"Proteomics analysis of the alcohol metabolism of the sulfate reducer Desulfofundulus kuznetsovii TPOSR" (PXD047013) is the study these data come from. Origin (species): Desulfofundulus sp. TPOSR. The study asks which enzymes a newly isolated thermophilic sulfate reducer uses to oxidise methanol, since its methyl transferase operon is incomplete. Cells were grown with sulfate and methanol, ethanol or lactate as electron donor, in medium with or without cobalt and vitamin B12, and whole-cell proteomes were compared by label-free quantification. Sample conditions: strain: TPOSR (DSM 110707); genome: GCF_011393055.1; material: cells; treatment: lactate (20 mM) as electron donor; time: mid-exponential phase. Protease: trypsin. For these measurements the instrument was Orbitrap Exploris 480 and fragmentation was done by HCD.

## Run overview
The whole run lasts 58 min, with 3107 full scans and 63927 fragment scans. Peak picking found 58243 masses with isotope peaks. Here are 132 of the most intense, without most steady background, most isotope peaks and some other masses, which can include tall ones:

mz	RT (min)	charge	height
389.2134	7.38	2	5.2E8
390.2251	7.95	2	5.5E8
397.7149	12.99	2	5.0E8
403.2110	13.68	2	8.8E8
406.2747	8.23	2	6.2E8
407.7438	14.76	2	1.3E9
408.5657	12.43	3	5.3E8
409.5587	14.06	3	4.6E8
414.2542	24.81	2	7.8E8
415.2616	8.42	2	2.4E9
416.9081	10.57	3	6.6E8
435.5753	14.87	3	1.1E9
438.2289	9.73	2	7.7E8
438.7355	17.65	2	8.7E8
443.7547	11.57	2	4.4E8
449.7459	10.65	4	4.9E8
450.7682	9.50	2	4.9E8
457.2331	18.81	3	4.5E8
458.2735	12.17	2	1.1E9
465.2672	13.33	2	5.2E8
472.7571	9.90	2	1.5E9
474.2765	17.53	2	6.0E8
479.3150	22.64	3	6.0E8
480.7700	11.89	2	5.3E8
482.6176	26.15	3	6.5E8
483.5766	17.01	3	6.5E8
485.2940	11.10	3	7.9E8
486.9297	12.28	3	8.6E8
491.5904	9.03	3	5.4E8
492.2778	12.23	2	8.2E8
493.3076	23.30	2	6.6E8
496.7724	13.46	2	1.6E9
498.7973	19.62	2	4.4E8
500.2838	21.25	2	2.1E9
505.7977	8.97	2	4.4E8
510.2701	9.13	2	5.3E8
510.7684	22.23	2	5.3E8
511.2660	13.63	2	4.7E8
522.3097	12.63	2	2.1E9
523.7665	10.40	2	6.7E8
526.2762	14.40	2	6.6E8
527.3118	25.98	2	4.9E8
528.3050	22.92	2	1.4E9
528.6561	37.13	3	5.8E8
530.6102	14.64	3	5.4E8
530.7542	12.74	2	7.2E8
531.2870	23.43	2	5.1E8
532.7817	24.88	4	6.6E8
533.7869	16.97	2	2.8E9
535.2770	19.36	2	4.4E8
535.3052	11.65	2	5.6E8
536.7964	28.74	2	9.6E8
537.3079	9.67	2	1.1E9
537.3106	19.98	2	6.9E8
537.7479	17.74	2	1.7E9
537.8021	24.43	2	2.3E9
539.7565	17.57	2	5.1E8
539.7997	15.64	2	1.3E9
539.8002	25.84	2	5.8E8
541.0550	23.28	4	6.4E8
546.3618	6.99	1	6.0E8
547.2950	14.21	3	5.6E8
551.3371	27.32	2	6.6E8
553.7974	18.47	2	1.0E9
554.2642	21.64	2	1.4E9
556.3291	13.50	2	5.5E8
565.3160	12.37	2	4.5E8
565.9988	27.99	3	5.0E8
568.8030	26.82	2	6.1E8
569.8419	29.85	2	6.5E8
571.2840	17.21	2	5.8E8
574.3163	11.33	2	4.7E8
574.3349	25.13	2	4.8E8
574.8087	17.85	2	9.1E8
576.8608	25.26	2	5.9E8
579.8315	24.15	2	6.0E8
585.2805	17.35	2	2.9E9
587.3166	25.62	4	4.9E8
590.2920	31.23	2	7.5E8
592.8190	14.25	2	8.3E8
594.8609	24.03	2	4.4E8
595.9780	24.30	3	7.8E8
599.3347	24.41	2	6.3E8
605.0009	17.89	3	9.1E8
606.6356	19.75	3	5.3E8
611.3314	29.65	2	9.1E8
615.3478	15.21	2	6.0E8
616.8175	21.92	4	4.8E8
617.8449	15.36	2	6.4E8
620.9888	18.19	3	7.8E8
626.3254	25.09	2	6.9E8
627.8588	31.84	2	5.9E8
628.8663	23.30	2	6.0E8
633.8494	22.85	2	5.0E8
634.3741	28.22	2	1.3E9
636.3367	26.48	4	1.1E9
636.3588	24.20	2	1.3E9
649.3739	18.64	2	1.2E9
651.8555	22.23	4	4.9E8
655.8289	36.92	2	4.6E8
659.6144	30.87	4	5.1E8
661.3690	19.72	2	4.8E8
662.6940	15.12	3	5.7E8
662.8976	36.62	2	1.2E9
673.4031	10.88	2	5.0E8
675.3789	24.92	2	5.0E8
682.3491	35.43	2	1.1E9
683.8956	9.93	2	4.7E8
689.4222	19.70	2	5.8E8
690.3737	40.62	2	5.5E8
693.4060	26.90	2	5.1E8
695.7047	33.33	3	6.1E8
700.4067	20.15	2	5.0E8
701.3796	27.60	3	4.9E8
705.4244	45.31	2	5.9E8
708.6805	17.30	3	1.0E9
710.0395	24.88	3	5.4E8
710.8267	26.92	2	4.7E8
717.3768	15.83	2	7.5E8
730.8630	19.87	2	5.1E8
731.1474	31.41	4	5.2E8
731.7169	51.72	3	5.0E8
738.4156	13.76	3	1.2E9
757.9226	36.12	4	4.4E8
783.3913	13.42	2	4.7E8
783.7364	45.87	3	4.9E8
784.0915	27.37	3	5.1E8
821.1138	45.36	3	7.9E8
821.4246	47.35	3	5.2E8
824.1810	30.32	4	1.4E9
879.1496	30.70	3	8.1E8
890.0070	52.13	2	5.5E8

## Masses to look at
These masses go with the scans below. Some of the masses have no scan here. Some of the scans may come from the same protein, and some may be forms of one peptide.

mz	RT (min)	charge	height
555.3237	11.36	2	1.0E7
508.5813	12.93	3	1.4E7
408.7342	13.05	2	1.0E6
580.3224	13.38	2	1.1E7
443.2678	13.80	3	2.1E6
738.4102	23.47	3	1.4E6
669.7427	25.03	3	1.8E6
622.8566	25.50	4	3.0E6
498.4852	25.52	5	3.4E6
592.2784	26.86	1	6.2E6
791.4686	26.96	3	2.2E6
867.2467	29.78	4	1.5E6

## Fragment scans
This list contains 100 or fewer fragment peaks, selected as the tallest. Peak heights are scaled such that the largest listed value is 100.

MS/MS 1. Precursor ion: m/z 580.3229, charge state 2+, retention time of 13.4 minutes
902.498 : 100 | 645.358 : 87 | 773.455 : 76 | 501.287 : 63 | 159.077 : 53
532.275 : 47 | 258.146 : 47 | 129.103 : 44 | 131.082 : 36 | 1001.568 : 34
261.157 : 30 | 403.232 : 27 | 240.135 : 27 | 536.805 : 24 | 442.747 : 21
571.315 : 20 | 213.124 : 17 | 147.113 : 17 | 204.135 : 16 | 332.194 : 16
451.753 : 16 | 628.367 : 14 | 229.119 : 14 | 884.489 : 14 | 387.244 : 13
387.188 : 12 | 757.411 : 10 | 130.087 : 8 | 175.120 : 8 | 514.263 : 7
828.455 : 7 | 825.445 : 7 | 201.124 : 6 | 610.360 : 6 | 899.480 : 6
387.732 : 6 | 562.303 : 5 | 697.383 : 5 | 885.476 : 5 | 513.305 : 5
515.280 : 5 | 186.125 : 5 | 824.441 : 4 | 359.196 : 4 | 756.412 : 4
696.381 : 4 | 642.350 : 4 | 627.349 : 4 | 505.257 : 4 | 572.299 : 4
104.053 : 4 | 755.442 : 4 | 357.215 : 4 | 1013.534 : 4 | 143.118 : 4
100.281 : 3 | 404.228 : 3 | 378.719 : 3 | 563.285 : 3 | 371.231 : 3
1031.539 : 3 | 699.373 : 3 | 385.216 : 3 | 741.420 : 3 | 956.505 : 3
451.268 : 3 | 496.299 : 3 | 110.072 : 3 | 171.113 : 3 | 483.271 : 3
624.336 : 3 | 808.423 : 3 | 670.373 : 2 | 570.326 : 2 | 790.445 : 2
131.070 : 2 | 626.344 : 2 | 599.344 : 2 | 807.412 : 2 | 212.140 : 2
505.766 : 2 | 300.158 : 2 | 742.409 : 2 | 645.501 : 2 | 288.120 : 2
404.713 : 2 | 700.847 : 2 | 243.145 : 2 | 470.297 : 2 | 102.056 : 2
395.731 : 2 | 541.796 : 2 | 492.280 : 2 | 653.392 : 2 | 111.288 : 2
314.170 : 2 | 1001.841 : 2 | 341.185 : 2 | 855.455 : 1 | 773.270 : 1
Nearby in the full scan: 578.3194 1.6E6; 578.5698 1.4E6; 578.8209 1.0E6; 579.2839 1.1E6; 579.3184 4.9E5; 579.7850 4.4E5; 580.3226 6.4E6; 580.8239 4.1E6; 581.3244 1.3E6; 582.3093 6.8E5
Shortlist:
* SAVEKIEAAGGK, probability 99%
Annotation: immonium E (102.06) | y1-H2O (129.10) | y1-NH3 (130.09) | a2 (131.08) | internal AV-CO (143.12) | y1 (147.11) | b2 (159.08) | internal AV (171.11) | y2-H2O (186.13) | internal VE-CO (201.12) | y2 (204.14) | internal VE (229.12) | b3-H2O (240.14) | y3-H2O (243.15) | b3 (258.15) | y3 (261.16) | internal AVE (300.16) | internal IEA (314.17) | y4 (332.19) | internal VEK (357.22) | a4 (359.20) | internal EKI (371.23) | y8-NH3++ (378.72) | b4 (387.19) | y5 (403.23) | y9-H2O++ (442.75) | y9++ (451.75) | internal VEKI (470.30) | y10-H2O++ (492.28) | y10++ (501.29) | y6-H2O (514.26) | b5 (515.28) | y6 (532.28) | y11++ (536.81) | precursor-H2O++ (571.32) | b6-H2O (610.36) | y7-H2O (627.35) | b6 (628.37) | y7 (645.36) | y8-H2O (755.44) | b7 (757.41) | y8 (773.46) | b8 (828.46) | y9-H2O (884.49) | y9-NH3 (885.48) | b9 (899.48) | y9 (902.50) | b10 (956.51) | y10 (1001.57) | b11 (1013.53)

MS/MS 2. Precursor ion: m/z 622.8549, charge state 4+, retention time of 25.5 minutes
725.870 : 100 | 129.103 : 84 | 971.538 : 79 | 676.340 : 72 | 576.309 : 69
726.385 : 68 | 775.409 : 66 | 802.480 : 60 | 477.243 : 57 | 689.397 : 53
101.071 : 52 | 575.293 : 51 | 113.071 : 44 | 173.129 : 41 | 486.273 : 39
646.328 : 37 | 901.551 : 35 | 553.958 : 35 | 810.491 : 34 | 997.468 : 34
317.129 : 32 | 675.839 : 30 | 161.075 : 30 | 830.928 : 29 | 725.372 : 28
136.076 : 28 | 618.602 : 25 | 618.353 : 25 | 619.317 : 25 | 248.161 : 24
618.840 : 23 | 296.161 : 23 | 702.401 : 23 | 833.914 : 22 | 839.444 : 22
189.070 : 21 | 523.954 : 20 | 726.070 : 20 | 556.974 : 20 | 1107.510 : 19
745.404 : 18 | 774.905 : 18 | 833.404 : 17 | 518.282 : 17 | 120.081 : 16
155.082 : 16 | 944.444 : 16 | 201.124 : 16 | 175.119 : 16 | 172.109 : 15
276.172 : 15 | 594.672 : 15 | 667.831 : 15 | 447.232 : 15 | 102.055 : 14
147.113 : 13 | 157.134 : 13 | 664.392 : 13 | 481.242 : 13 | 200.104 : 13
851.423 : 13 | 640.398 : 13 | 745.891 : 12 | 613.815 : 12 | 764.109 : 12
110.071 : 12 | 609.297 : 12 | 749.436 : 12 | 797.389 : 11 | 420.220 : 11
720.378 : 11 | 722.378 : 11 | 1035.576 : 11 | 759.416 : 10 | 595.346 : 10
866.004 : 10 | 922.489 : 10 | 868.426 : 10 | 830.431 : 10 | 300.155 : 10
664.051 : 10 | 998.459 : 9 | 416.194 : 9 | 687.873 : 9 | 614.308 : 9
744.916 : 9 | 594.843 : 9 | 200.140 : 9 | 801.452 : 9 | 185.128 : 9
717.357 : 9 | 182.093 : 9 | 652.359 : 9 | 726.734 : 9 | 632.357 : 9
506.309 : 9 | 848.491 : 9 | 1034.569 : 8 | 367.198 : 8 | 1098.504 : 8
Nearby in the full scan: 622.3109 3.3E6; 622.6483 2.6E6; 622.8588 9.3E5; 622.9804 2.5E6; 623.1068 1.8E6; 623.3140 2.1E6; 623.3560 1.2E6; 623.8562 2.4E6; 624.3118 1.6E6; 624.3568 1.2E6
Shortlist:
* QALADAGLEPKDIHKVILVGGSTR, probability 50%
* QALADAGLEPKDIHKVLLVGGSTR, probability 50%
Mass alone cannot separate the I and L versions.
Annotation for the first candidate: a1 (101.07) | immonium E (102.06) | immonium H (110.07) | a2 (172.11) | y1 (175.12) | b2-H2O (182.09) | b2 (200.10) | y2 (276.17) | b3-NH3 (296.16) | internal LAD (300.16) | b4-NH3 (367.20) | y4 (420.22) | y5 (477.24) | b5-H2O (481.24) | y10-H2O++ (506.31) | y6 (576.31) | b7-H2O (609.30) | precursor-H2O++++ (618.35) | precursor-NH3++++ (618.60) | y12++ (640.40) | y19+++ (664.05) | y19+++ isotope (664.39) | y7 (689.40) | y20+++ (702.40) | b8-H2O (722.38) | y21+++ (726.07) | y8 (802.48) | y15++ (810.49) | b9-H2O (851.42) | y16-H2O++ (866.00) | y9 (901.55)
Probably co-isolated: SLYDTGHAVYLAGAGNTR, charge 3, m/z 622.65; its peaks: b2 (201.12) | y4 (447.23) | y6 (575.29) | y7 (646.33) | y8 (759.42) | b9 (944.44) | b10 (1107.51)

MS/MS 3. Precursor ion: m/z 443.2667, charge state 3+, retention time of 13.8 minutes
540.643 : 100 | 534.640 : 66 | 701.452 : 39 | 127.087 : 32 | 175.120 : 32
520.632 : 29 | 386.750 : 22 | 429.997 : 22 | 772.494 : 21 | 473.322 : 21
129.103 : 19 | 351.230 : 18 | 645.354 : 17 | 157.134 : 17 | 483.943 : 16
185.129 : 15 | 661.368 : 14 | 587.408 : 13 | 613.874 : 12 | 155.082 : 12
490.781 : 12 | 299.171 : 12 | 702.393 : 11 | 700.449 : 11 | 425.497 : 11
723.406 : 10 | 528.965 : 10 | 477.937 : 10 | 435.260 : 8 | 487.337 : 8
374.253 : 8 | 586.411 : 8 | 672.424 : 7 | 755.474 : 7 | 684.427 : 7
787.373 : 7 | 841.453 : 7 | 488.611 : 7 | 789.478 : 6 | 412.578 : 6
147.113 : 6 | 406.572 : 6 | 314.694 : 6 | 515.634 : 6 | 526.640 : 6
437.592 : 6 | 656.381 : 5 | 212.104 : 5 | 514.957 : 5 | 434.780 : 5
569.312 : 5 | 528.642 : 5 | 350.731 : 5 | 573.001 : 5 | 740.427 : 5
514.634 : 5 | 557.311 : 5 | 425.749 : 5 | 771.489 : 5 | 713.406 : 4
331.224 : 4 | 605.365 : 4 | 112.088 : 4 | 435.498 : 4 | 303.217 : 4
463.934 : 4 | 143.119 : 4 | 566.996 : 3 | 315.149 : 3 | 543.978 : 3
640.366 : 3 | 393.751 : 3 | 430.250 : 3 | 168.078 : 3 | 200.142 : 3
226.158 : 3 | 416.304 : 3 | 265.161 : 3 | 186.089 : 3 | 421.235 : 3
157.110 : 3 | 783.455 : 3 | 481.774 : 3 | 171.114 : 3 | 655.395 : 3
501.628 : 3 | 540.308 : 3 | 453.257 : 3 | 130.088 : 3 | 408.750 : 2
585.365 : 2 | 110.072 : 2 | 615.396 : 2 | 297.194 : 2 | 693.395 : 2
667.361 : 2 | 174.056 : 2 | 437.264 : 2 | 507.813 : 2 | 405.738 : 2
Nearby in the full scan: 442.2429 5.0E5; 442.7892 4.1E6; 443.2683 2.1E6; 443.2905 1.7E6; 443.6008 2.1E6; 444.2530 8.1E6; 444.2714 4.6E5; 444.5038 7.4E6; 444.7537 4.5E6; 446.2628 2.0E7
Shortlist:
* TGERLVGQLAKR, probability 90%
Annotation: immonium R-NH3 (112.09) | y1-H2O (157.11) | y1 (175.12) | y2 (303.22) | y3 (374.25) | b8++ (421.24) | precursor-H2O+++ (437.26) | precursor-NH3+++ (437.59) | y4 (487.34) | b5 (557.31) | y10++ (585.37) | y11-NH3++ (605.37) | y11++ (613.87) | y5 (615.40) | y6-NH3 (655.40) | b6 (656.38) | y6 (672.42) | b7 (713.41) | y7 (771.49) | b8 (841.45)

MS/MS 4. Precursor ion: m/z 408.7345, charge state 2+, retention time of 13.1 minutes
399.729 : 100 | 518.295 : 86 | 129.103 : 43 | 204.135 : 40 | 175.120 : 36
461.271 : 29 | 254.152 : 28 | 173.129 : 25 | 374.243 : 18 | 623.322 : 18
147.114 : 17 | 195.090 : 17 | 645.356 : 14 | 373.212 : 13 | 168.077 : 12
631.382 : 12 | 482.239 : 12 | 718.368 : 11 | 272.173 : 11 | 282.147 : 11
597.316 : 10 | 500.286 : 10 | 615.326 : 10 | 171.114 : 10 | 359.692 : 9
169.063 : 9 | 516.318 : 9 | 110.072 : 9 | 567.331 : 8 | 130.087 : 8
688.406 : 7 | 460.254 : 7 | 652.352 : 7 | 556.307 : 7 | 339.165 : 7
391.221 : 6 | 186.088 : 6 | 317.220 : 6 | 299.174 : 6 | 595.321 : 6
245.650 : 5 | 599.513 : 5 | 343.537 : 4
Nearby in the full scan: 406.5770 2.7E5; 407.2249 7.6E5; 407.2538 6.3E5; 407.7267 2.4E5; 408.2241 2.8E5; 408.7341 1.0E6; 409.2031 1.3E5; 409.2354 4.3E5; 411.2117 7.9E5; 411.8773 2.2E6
Shortlist:
* QGIGSGLGK, probability 99%
Annotation: y1-H2O (129.10) | y1-NH3 (130.09) | y1 (147.11) | b2-H2O (168.08) | b2-NH3 (169.06) | internal GI (171.11) | b2 (186.09) | y2 (204.14) | b3-NH3 (282.15) | b3 (299.17) | y3 (317.22) | b4-NH3 (339.17) | y4 (374.24) | precursor-H2O++ (399.73) | y5 (461.27) | b6-H2O (482.24) | y6-H2O (500.29) | y6 (518.30) | b7-H2O (595.32) | y7 (631.38) | b8-H2O (652.35) | y8 (688.41)

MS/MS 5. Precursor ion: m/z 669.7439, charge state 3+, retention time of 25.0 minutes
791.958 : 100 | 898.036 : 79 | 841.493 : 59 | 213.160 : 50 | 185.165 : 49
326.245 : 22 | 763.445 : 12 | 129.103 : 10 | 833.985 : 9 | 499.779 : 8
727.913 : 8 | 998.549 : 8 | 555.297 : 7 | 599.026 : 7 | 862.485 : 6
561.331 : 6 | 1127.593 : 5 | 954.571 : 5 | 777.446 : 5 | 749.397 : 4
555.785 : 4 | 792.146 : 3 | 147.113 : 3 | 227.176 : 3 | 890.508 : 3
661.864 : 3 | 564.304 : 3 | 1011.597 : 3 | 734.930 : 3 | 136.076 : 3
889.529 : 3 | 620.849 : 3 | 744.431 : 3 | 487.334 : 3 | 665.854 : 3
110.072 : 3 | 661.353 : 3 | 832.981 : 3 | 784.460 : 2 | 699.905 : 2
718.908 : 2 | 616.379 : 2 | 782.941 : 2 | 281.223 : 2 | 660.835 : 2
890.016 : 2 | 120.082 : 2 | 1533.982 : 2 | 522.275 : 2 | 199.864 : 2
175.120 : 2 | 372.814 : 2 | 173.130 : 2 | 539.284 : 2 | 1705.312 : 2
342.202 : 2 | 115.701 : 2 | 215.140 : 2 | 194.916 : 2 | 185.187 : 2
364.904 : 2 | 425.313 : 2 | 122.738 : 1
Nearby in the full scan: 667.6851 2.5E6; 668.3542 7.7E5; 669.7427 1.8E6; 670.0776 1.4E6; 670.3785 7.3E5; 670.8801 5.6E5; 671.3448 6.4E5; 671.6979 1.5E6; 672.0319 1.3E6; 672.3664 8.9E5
Shortlist:
* VILVGGSTRIPAVQEAIRK, probability 50%
* VLLVGGSTRIPAVQEAIRK, probability 50%
Mass alone cannot separate the I and L versions.
Annotation for the first candidate: y1-H2O (129.10) | y1 (147.11) | a2 (185.17) | b2 (213.16) | internal IL (227.18) | b3 (326.25) | b4 (425.31) | y4 (487.33) | y16+++ (561.33) | y17+++ (599.03) | y5 (616.38) | y13++ (734.93) | y6 (744.43) | y14++ (763.45) | y15++ (791.96) | y16-NH3++ (832.98) | y16++ (841.49) | y17-NH3++ (889.53) | y17++ (898.04) | y18++ (954.57) | y9 (1011.60)

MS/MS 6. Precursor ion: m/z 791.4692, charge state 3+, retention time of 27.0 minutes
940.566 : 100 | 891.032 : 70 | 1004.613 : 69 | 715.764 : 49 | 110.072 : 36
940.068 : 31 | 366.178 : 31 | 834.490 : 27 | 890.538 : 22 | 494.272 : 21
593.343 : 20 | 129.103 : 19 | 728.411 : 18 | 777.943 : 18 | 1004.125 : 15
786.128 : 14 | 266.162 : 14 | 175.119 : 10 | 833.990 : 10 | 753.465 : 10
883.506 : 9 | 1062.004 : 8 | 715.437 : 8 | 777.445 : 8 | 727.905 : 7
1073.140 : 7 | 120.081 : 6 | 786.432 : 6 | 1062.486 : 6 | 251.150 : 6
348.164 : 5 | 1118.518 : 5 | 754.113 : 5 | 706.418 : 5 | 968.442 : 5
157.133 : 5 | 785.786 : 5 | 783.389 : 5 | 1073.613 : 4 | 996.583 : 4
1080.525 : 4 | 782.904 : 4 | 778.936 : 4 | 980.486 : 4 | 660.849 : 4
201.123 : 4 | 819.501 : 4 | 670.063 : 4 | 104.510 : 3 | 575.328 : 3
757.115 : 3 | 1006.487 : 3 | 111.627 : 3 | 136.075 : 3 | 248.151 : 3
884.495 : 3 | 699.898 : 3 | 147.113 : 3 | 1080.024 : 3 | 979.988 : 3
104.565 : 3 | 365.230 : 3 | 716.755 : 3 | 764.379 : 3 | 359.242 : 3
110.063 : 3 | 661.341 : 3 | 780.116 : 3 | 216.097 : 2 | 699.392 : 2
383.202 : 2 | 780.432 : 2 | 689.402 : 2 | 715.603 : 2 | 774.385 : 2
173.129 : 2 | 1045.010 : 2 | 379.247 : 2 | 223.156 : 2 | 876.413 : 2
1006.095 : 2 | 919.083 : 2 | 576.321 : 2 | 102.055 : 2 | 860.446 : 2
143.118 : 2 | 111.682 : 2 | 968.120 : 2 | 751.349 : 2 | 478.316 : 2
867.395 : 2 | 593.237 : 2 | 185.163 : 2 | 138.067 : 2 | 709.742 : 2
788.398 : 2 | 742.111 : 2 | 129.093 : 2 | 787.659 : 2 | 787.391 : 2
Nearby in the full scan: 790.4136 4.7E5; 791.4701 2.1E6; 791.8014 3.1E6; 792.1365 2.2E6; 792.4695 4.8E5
Shortlist:
* DIHKVILVGGSTRIPAVQEAIR, probability 50%
* DIHKVLLVGGSTRIPAVQEAIR, probability 50%
Mass alone cannot separate the I and L versions.
Annotation for the first candidate: immonium E (102.06) | immonium H (110.07) | y1 (175.12) | a2 (201.12) | b3-H2O (348.16) | y3 (359.24) | internal HKV (365.23) | b3 (366.18) | internal IHK (379.25) | internal IHKV (478.32) | b4 (494.27) | b5-H2O (575.33) | b5-NH3 (576.32) | b5 (593.34) | b6-NH3 (689.40) | y13++ (699.39) | y13++ isotope (699.90) | b6 (706.42) | y14++ (727.91) | y15++ (777.45) | precursor-NH3+++ (785.79) | y7 (786.43) | b7 (819.50) | y16++ (833.99) | y8 (883.51) | y17++ (890.54) | y18++ (940.07) | y9 (996.58) | y19++ (1004.13)

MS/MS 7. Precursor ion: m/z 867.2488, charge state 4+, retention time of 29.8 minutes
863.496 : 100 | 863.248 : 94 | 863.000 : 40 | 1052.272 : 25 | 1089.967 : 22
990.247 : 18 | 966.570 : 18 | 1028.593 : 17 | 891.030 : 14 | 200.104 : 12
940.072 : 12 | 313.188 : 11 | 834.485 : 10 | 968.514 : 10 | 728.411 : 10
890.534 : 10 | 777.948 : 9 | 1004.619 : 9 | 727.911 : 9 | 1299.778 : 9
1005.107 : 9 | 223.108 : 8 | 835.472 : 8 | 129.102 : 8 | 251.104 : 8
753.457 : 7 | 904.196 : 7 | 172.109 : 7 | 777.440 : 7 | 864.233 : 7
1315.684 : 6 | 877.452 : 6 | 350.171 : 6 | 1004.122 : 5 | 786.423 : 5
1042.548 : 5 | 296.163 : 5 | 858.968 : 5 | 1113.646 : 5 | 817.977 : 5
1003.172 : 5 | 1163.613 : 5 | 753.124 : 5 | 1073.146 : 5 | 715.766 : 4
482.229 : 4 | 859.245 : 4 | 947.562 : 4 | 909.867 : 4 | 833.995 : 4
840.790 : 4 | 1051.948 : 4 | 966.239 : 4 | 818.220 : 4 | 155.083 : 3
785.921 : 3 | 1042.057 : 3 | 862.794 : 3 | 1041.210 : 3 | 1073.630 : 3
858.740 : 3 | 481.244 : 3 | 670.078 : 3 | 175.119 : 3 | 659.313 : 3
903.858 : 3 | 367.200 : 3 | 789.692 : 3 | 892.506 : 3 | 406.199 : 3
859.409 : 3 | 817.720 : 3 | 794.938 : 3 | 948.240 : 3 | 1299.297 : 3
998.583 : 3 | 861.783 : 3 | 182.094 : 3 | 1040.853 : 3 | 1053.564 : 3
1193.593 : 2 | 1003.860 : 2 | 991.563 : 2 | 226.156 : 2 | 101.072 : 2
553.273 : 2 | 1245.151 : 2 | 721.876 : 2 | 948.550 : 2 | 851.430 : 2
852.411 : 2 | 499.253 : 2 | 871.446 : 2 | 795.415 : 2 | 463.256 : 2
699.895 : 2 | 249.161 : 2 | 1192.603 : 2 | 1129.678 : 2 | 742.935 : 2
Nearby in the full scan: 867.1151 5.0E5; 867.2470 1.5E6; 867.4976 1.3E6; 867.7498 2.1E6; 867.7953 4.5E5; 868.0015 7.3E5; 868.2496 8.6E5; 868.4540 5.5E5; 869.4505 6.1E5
Shortlist:
* QALADAGLEPKDIHKVILVGGSTRIPAVQEAIR, probability 45%
* QALADAGLEPKDIHKVLLVGGSTRIPAVQEAIR, probability 45%
Mass alone cannot separate the I and L versions.
Annotation for the first candidate: a1 (101.07) | a2 (172.11) | y1 (175.12) | b2-H2O (182.09) | b2 (200.10) | b3-NH3 (296.16) | b3 (313.19) | b4-NH3 (367.20) | b5-H2O (481.24) | b5-NH3 (482.23) | b5 (499.25) | b14-NH3++ (721.88) | y14++ (727.91) | y14++ isotope (728.41) | y21+++ (753.12) | y21+++ isotope (753.46) | y15++ (777.44) | y15++ isotope (777.95) | b15-NH3++ (785.92) | b15-NH3++ isotope (786.42) | y16++ (834.00) | b9-H2O (851.43) | b9-NH3 (852.41) | precursor-NH3++++ (863.00) | precursor-NH3++++ isotope (863.25) | precursor-NH3++++ 2nd isotope (863.50) | y17++ (890.53) | y17++ isotope (891.03) | y18++ (940.07) | b18-NH3++ (948.55) | y27+++ (966.24) | y19++ (1004.12) | y19++ isotope (1004.62) | y30+++ (1051.95) | b12-NH3 (1192.60)

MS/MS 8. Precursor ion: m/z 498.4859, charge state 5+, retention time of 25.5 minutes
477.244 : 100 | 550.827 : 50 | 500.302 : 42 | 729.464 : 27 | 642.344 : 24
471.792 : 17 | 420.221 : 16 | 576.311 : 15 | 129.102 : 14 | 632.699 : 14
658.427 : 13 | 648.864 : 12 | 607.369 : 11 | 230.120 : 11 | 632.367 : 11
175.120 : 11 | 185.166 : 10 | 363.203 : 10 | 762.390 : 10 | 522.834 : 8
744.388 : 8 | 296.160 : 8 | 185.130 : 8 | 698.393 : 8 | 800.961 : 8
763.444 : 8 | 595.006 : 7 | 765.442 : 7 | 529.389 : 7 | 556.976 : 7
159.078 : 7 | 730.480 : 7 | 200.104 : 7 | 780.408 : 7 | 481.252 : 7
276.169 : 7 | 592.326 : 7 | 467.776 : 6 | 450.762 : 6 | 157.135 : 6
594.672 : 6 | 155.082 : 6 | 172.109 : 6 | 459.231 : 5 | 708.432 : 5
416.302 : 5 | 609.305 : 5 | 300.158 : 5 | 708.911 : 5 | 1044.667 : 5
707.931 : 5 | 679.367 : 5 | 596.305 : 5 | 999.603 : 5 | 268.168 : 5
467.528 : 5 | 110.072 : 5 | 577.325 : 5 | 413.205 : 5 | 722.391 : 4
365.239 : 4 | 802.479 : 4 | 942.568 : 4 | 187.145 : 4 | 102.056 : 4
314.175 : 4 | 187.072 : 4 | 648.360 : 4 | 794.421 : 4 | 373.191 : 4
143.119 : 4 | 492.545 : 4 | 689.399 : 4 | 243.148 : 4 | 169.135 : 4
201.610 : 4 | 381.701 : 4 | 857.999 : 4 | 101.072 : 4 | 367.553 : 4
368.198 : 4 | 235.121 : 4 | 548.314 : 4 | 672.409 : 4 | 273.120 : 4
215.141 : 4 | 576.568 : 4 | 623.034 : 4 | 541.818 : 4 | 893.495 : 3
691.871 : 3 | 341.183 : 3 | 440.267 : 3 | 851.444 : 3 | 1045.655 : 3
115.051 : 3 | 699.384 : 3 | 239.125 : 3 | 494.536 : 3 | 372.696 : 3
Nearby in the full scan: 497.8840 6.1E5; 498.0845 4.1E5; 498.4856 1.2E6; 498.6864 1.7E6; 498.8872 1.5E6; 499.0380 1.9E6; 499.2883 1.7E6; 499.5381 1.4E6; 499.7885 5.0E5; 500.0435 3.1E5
Shortlist:
* QALADAGLEPKDIHKVILVGGSTR, probability 45%
* QALADAGLEPKDIHKVLLVGGSTR, probability 45%
Mass alone cannot separate the I and L versions.
Annotation for the first candidate: a1 (101.07) | immonium E (102.06) | immonium H (110.07) | a2 (172.11) | y1 (175.12) | b2 (200.10) | y4-H2O++ (201.61) | y5-H2O++ (230.12) | y5++ (239.13) | y2 (276.17) | b3-NH3 (296.16) | internal LAD (300.16) | internal PKD (341.18) | y3 (363.20) | y4 (420.22) | y5-H2O (459.23) | y5 (477.24) | y6 (576.31) | b12-H2O++ (596.31) | b7-H2O (609.31) | y7 (689.40) | b8-H2O (722.39) | b15++ (794.42) | y8 (802.48)

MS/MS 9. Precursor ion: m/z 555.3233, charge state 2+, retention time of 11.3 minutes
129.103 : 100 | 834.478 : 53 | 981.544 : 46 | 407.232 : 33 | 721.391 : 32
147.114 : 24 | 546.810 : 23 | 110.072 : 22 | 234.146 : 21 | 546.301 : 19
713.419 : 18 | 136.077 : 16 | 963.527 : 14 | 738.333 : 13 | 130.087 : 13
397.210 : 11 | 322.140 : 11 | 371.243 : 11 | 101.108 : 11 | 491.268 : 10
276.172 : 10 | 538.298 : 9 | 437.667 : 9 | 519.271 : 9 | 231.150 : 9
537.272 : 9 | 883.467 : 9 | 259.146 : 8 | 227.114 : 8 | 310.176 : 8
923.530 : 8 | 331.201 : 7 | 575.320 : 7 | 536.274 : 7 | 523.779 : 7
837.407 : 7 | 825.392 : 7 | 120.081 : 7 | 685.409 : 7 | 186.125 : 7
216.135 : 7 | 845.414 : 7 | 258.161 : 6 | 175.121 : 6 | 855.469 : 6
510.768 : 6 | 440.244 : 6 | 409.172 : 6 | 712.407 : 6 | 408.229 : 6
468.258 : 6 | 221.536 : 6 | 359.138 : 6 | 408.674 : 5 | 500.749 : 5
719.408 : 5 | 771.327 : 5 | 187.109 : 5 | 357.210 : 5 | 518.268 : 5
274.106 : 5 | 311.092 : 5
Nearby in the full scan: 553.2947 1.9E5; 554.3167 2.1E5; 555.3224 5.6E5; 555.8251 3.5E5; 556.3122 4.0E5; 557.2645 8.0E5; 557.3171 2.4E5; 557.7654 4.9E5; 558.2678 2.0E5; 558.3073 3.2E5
Shortlist:
* KFLGKEPYK, probability 99%
Annotation: a1 (101.11) | immonium F (120.08) | y1-H2O (129.10) | y1-NH3 (130.09) | immonium Y (136.08) | y1 (147.11) | internal GK (186.13) | b2-H2O (258.16) | b2-NH3 (259.15) | b2 (276.17) | y2 (310.18) | b3-H2O (371.24) | y3 (407.23) | y8++ (491.27) | y4-H2O (518.27) | y4 (536.27) | precursor-NH3++ (546.81) | b6-H2O (685.41) | y6 (721.39) | y7 (834.48) | b8 (963.53) | y8 (981.54)

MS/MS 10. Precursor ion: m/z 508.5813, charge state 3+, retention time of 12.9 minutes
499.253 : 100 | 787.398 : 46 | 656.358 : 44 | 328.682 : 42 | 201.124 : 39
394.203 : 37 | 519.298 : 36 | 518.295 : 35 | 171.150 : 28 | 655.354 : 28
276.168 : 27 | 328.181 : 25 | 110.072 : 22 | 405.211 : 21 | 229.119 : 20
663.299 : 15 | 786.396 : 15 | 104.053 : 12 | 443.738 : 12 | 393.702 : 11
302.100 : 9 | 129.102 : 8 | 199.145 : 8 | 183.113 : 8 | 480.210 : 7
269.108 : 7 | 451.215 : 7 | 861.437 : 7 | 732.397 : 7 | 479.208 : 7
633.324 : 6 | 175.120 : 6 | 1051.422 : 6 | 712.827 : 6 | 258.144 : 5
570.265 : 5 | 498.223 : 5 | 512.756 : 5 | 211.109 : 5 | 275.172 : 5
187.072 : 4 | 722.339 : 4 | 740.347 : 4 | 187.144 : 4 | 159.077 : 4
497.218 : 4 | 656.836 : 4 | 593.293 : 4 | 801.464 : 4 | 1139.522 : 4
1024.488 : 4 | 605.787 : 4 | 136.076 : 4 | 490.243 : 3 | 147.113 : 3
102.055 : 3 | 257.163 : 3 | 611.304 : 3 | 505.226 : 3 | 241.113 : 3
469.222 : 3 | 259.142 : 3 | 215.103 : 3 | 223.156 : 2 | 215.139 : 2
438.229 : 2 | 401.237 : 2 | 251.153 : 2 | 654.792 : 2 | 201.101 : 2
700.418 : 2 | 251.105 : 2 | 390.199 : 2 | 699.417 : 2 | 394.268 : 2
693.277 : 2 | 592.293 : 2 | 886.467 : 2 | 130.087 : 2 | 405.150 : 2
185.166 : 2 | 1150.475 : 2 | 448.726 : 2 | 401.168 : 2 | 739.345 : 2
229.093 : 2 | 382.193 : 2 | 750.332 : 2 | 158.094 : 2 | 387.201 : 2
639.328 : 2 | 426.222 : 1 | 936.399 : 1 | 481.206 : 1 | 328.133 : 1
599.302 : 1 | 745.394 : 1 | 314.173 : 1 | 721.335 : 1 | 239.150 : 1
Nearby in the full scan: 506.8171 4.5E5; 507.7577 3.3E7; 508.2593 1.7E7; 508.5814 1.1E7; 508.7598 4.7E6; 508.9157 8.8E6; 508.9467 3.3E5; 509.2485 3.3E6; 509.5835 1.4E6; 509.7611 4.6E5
Shortlist:
* VVDADYEVKDDQK, probability 90%
Annotation: immonium E (102.06) | y1-H2O (129.10) | y1-NH3 (130.09) | immonium Y (136.08) | y1 (147.11) | a2 (171.15) | b2 (199.15) | y2-H2O (257.16) | y2-NH3 (258.14) | y2 (275.17) | b3 (314.17) | y3 (390.20) | y4 (505.23) | y8++ (512.76) | y9++ (570.27) | y10++ (605.79) | y5 (633.32) | y11-NH3++ (654.79) | b6 (663.30) | y12++ (712.83) | y6 (732.40) | y7 (861.44) | y8 (1024.49) | y9 (1139.52)
Probably co-isolated: EVMHIETR, charge 2, m/z 507.76; its peaks: y1 (175.12) | b2 (229.12) | y2 (276.17) | y3 (405.21) | b4 (497.22) | y4 (518.30) | y5 (655.35) | b6 (739.35) | y6 (786.40)

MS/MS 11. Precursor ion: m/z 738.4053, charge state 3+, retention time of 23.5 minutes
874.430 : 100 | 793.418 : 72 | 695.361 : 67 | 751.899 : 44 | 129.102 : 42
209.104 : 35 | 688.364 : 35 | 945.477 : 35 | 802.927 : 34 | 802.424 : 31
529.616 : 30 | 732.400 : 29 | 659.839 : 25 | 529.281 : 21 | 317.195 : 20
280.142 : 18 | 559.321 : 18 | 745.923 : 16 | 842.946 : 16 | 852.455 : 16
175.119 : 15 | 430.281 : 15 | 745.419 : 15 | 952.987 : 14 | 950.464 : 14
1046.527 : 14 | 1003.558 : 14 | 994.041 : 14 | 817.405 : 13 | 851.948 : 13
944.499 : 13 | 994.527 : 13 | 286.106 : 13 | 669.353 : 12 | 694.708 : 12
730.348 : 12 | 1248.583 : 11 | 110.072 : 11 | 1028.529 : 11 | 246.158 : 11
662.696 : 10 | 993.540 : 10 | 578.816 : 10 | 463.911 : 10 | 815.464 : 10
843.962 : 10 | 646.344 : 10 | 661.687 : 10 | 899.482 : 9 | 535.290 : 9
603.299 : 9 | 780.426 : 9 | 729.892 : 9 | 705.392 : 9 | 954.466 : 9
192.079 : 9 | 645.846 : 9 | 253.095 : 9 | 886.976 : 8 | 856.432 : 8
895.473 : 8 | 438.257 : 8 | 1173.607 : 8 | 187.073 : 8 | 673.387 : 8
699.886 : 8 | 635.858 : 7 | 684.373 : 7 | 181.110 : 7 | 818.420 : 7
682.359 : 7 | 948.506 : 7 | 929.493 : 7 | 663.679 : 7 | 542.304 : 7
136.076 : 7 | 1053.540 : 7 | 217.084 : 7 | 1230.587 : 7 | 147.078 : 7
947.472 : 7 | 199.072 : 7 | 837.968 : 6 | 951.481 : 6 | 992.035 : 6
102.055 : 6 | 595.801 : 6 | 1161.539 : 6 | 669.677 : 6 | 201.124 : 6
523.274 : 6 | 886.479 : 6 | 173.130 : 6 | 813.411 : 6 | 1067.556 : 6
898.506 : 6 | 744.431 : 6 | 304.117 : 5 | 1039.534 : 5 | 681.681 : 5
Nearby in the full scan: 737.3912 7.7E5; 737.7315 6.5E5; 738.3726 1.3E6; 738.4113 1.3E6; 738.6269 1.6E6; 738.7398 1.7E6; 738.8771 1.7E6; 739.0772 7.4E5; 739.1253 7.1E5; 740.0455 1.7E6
Shortlist:
* AHAFSKSAVEKIEAAGGKAEVI, probability 90%
Annotation: immonium E (102.06) | immonium H (110.07) | a2 (181.11) | b2 (209.10) | b3 (280.14) | b11++ (578.82) | y7 (673.39) | b13++ (699.89) | precursor-H2O+++ (732.40) | y8 (744.43) | y9 (815.46) | b9 (899.48) | y10 (944.50) | b20++ (992.04) | y20-H2O++ (994.04) | y20-NH3++ (994.53) | b10 (1028.53)
Probably co-isolated: HDKRFEHPTGIAITVSDTAGEEEIAAR, charge 4, m/z 738.38; its peaks: y1 (175.12) | y2 (246.16) | b2 (253.10) | y3 (317.20) | y4 (430.28) | y5 (559.32) | y6 (688.36) | b6 (813.41) | y7 (817.41) | y8 (874.43) | y9 (945.48) | b7 (950.46) | y11 (1161.54) | y12 (1248.58)

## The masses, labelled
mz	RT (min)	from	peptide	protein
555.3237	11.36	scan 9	KFLGKEPYK	dnaK
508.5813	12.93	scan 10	VVDADYEVKDDQK	dnaK
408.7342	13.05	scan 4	QGIGSGLGK	rplO
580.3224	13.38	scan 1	SAVEKIEAAGGK	rplO
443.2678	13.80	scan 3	TGERLVGQLAKR	dnaK
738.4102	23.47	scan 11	AHAFSKSAVEKIEAAGGKAEVI	rplO
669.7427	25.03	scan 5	VILVGGSTRIPAVQEAIRK (I or L uncertain)	dnaK
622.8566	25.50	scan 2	QALADAGLEPKDIHKVILVGGSTR (I or L uncertain)	dnaK
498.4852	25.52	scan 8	QALADAGLEPKDIHKVILVGGSTR (I or L uncertain)	dnaK
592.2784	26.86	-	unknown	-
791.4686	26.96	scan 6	DIHKVILVGGSTRIPAVQEAIR (I or L uncertain)	dnaK
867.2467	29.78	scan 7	QALADAGLEPKDIHKVILVGGSTRIPAVQEAIR (I or L uncertain)	dnaK

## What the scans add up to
- Scans 1, 4 and 11: 3 peptides of Large ribosomal subunit protein uL15 (rplO, A0A1M6G9G5, Desulfofundulus thermosubterraneus). These scans cover residues 22-30 and 127-148 of its 148 residues.
- Scans 2, 3, 5, 6, 7, 8, 9 and 10: 7 peptides of Chaperone protein DnaK (dnaK, A0A1M6AB49, Desulfofundulus thermosubterraneus). These scans cover residues 45-56, 293-334 and 596-608 of its 608 residues.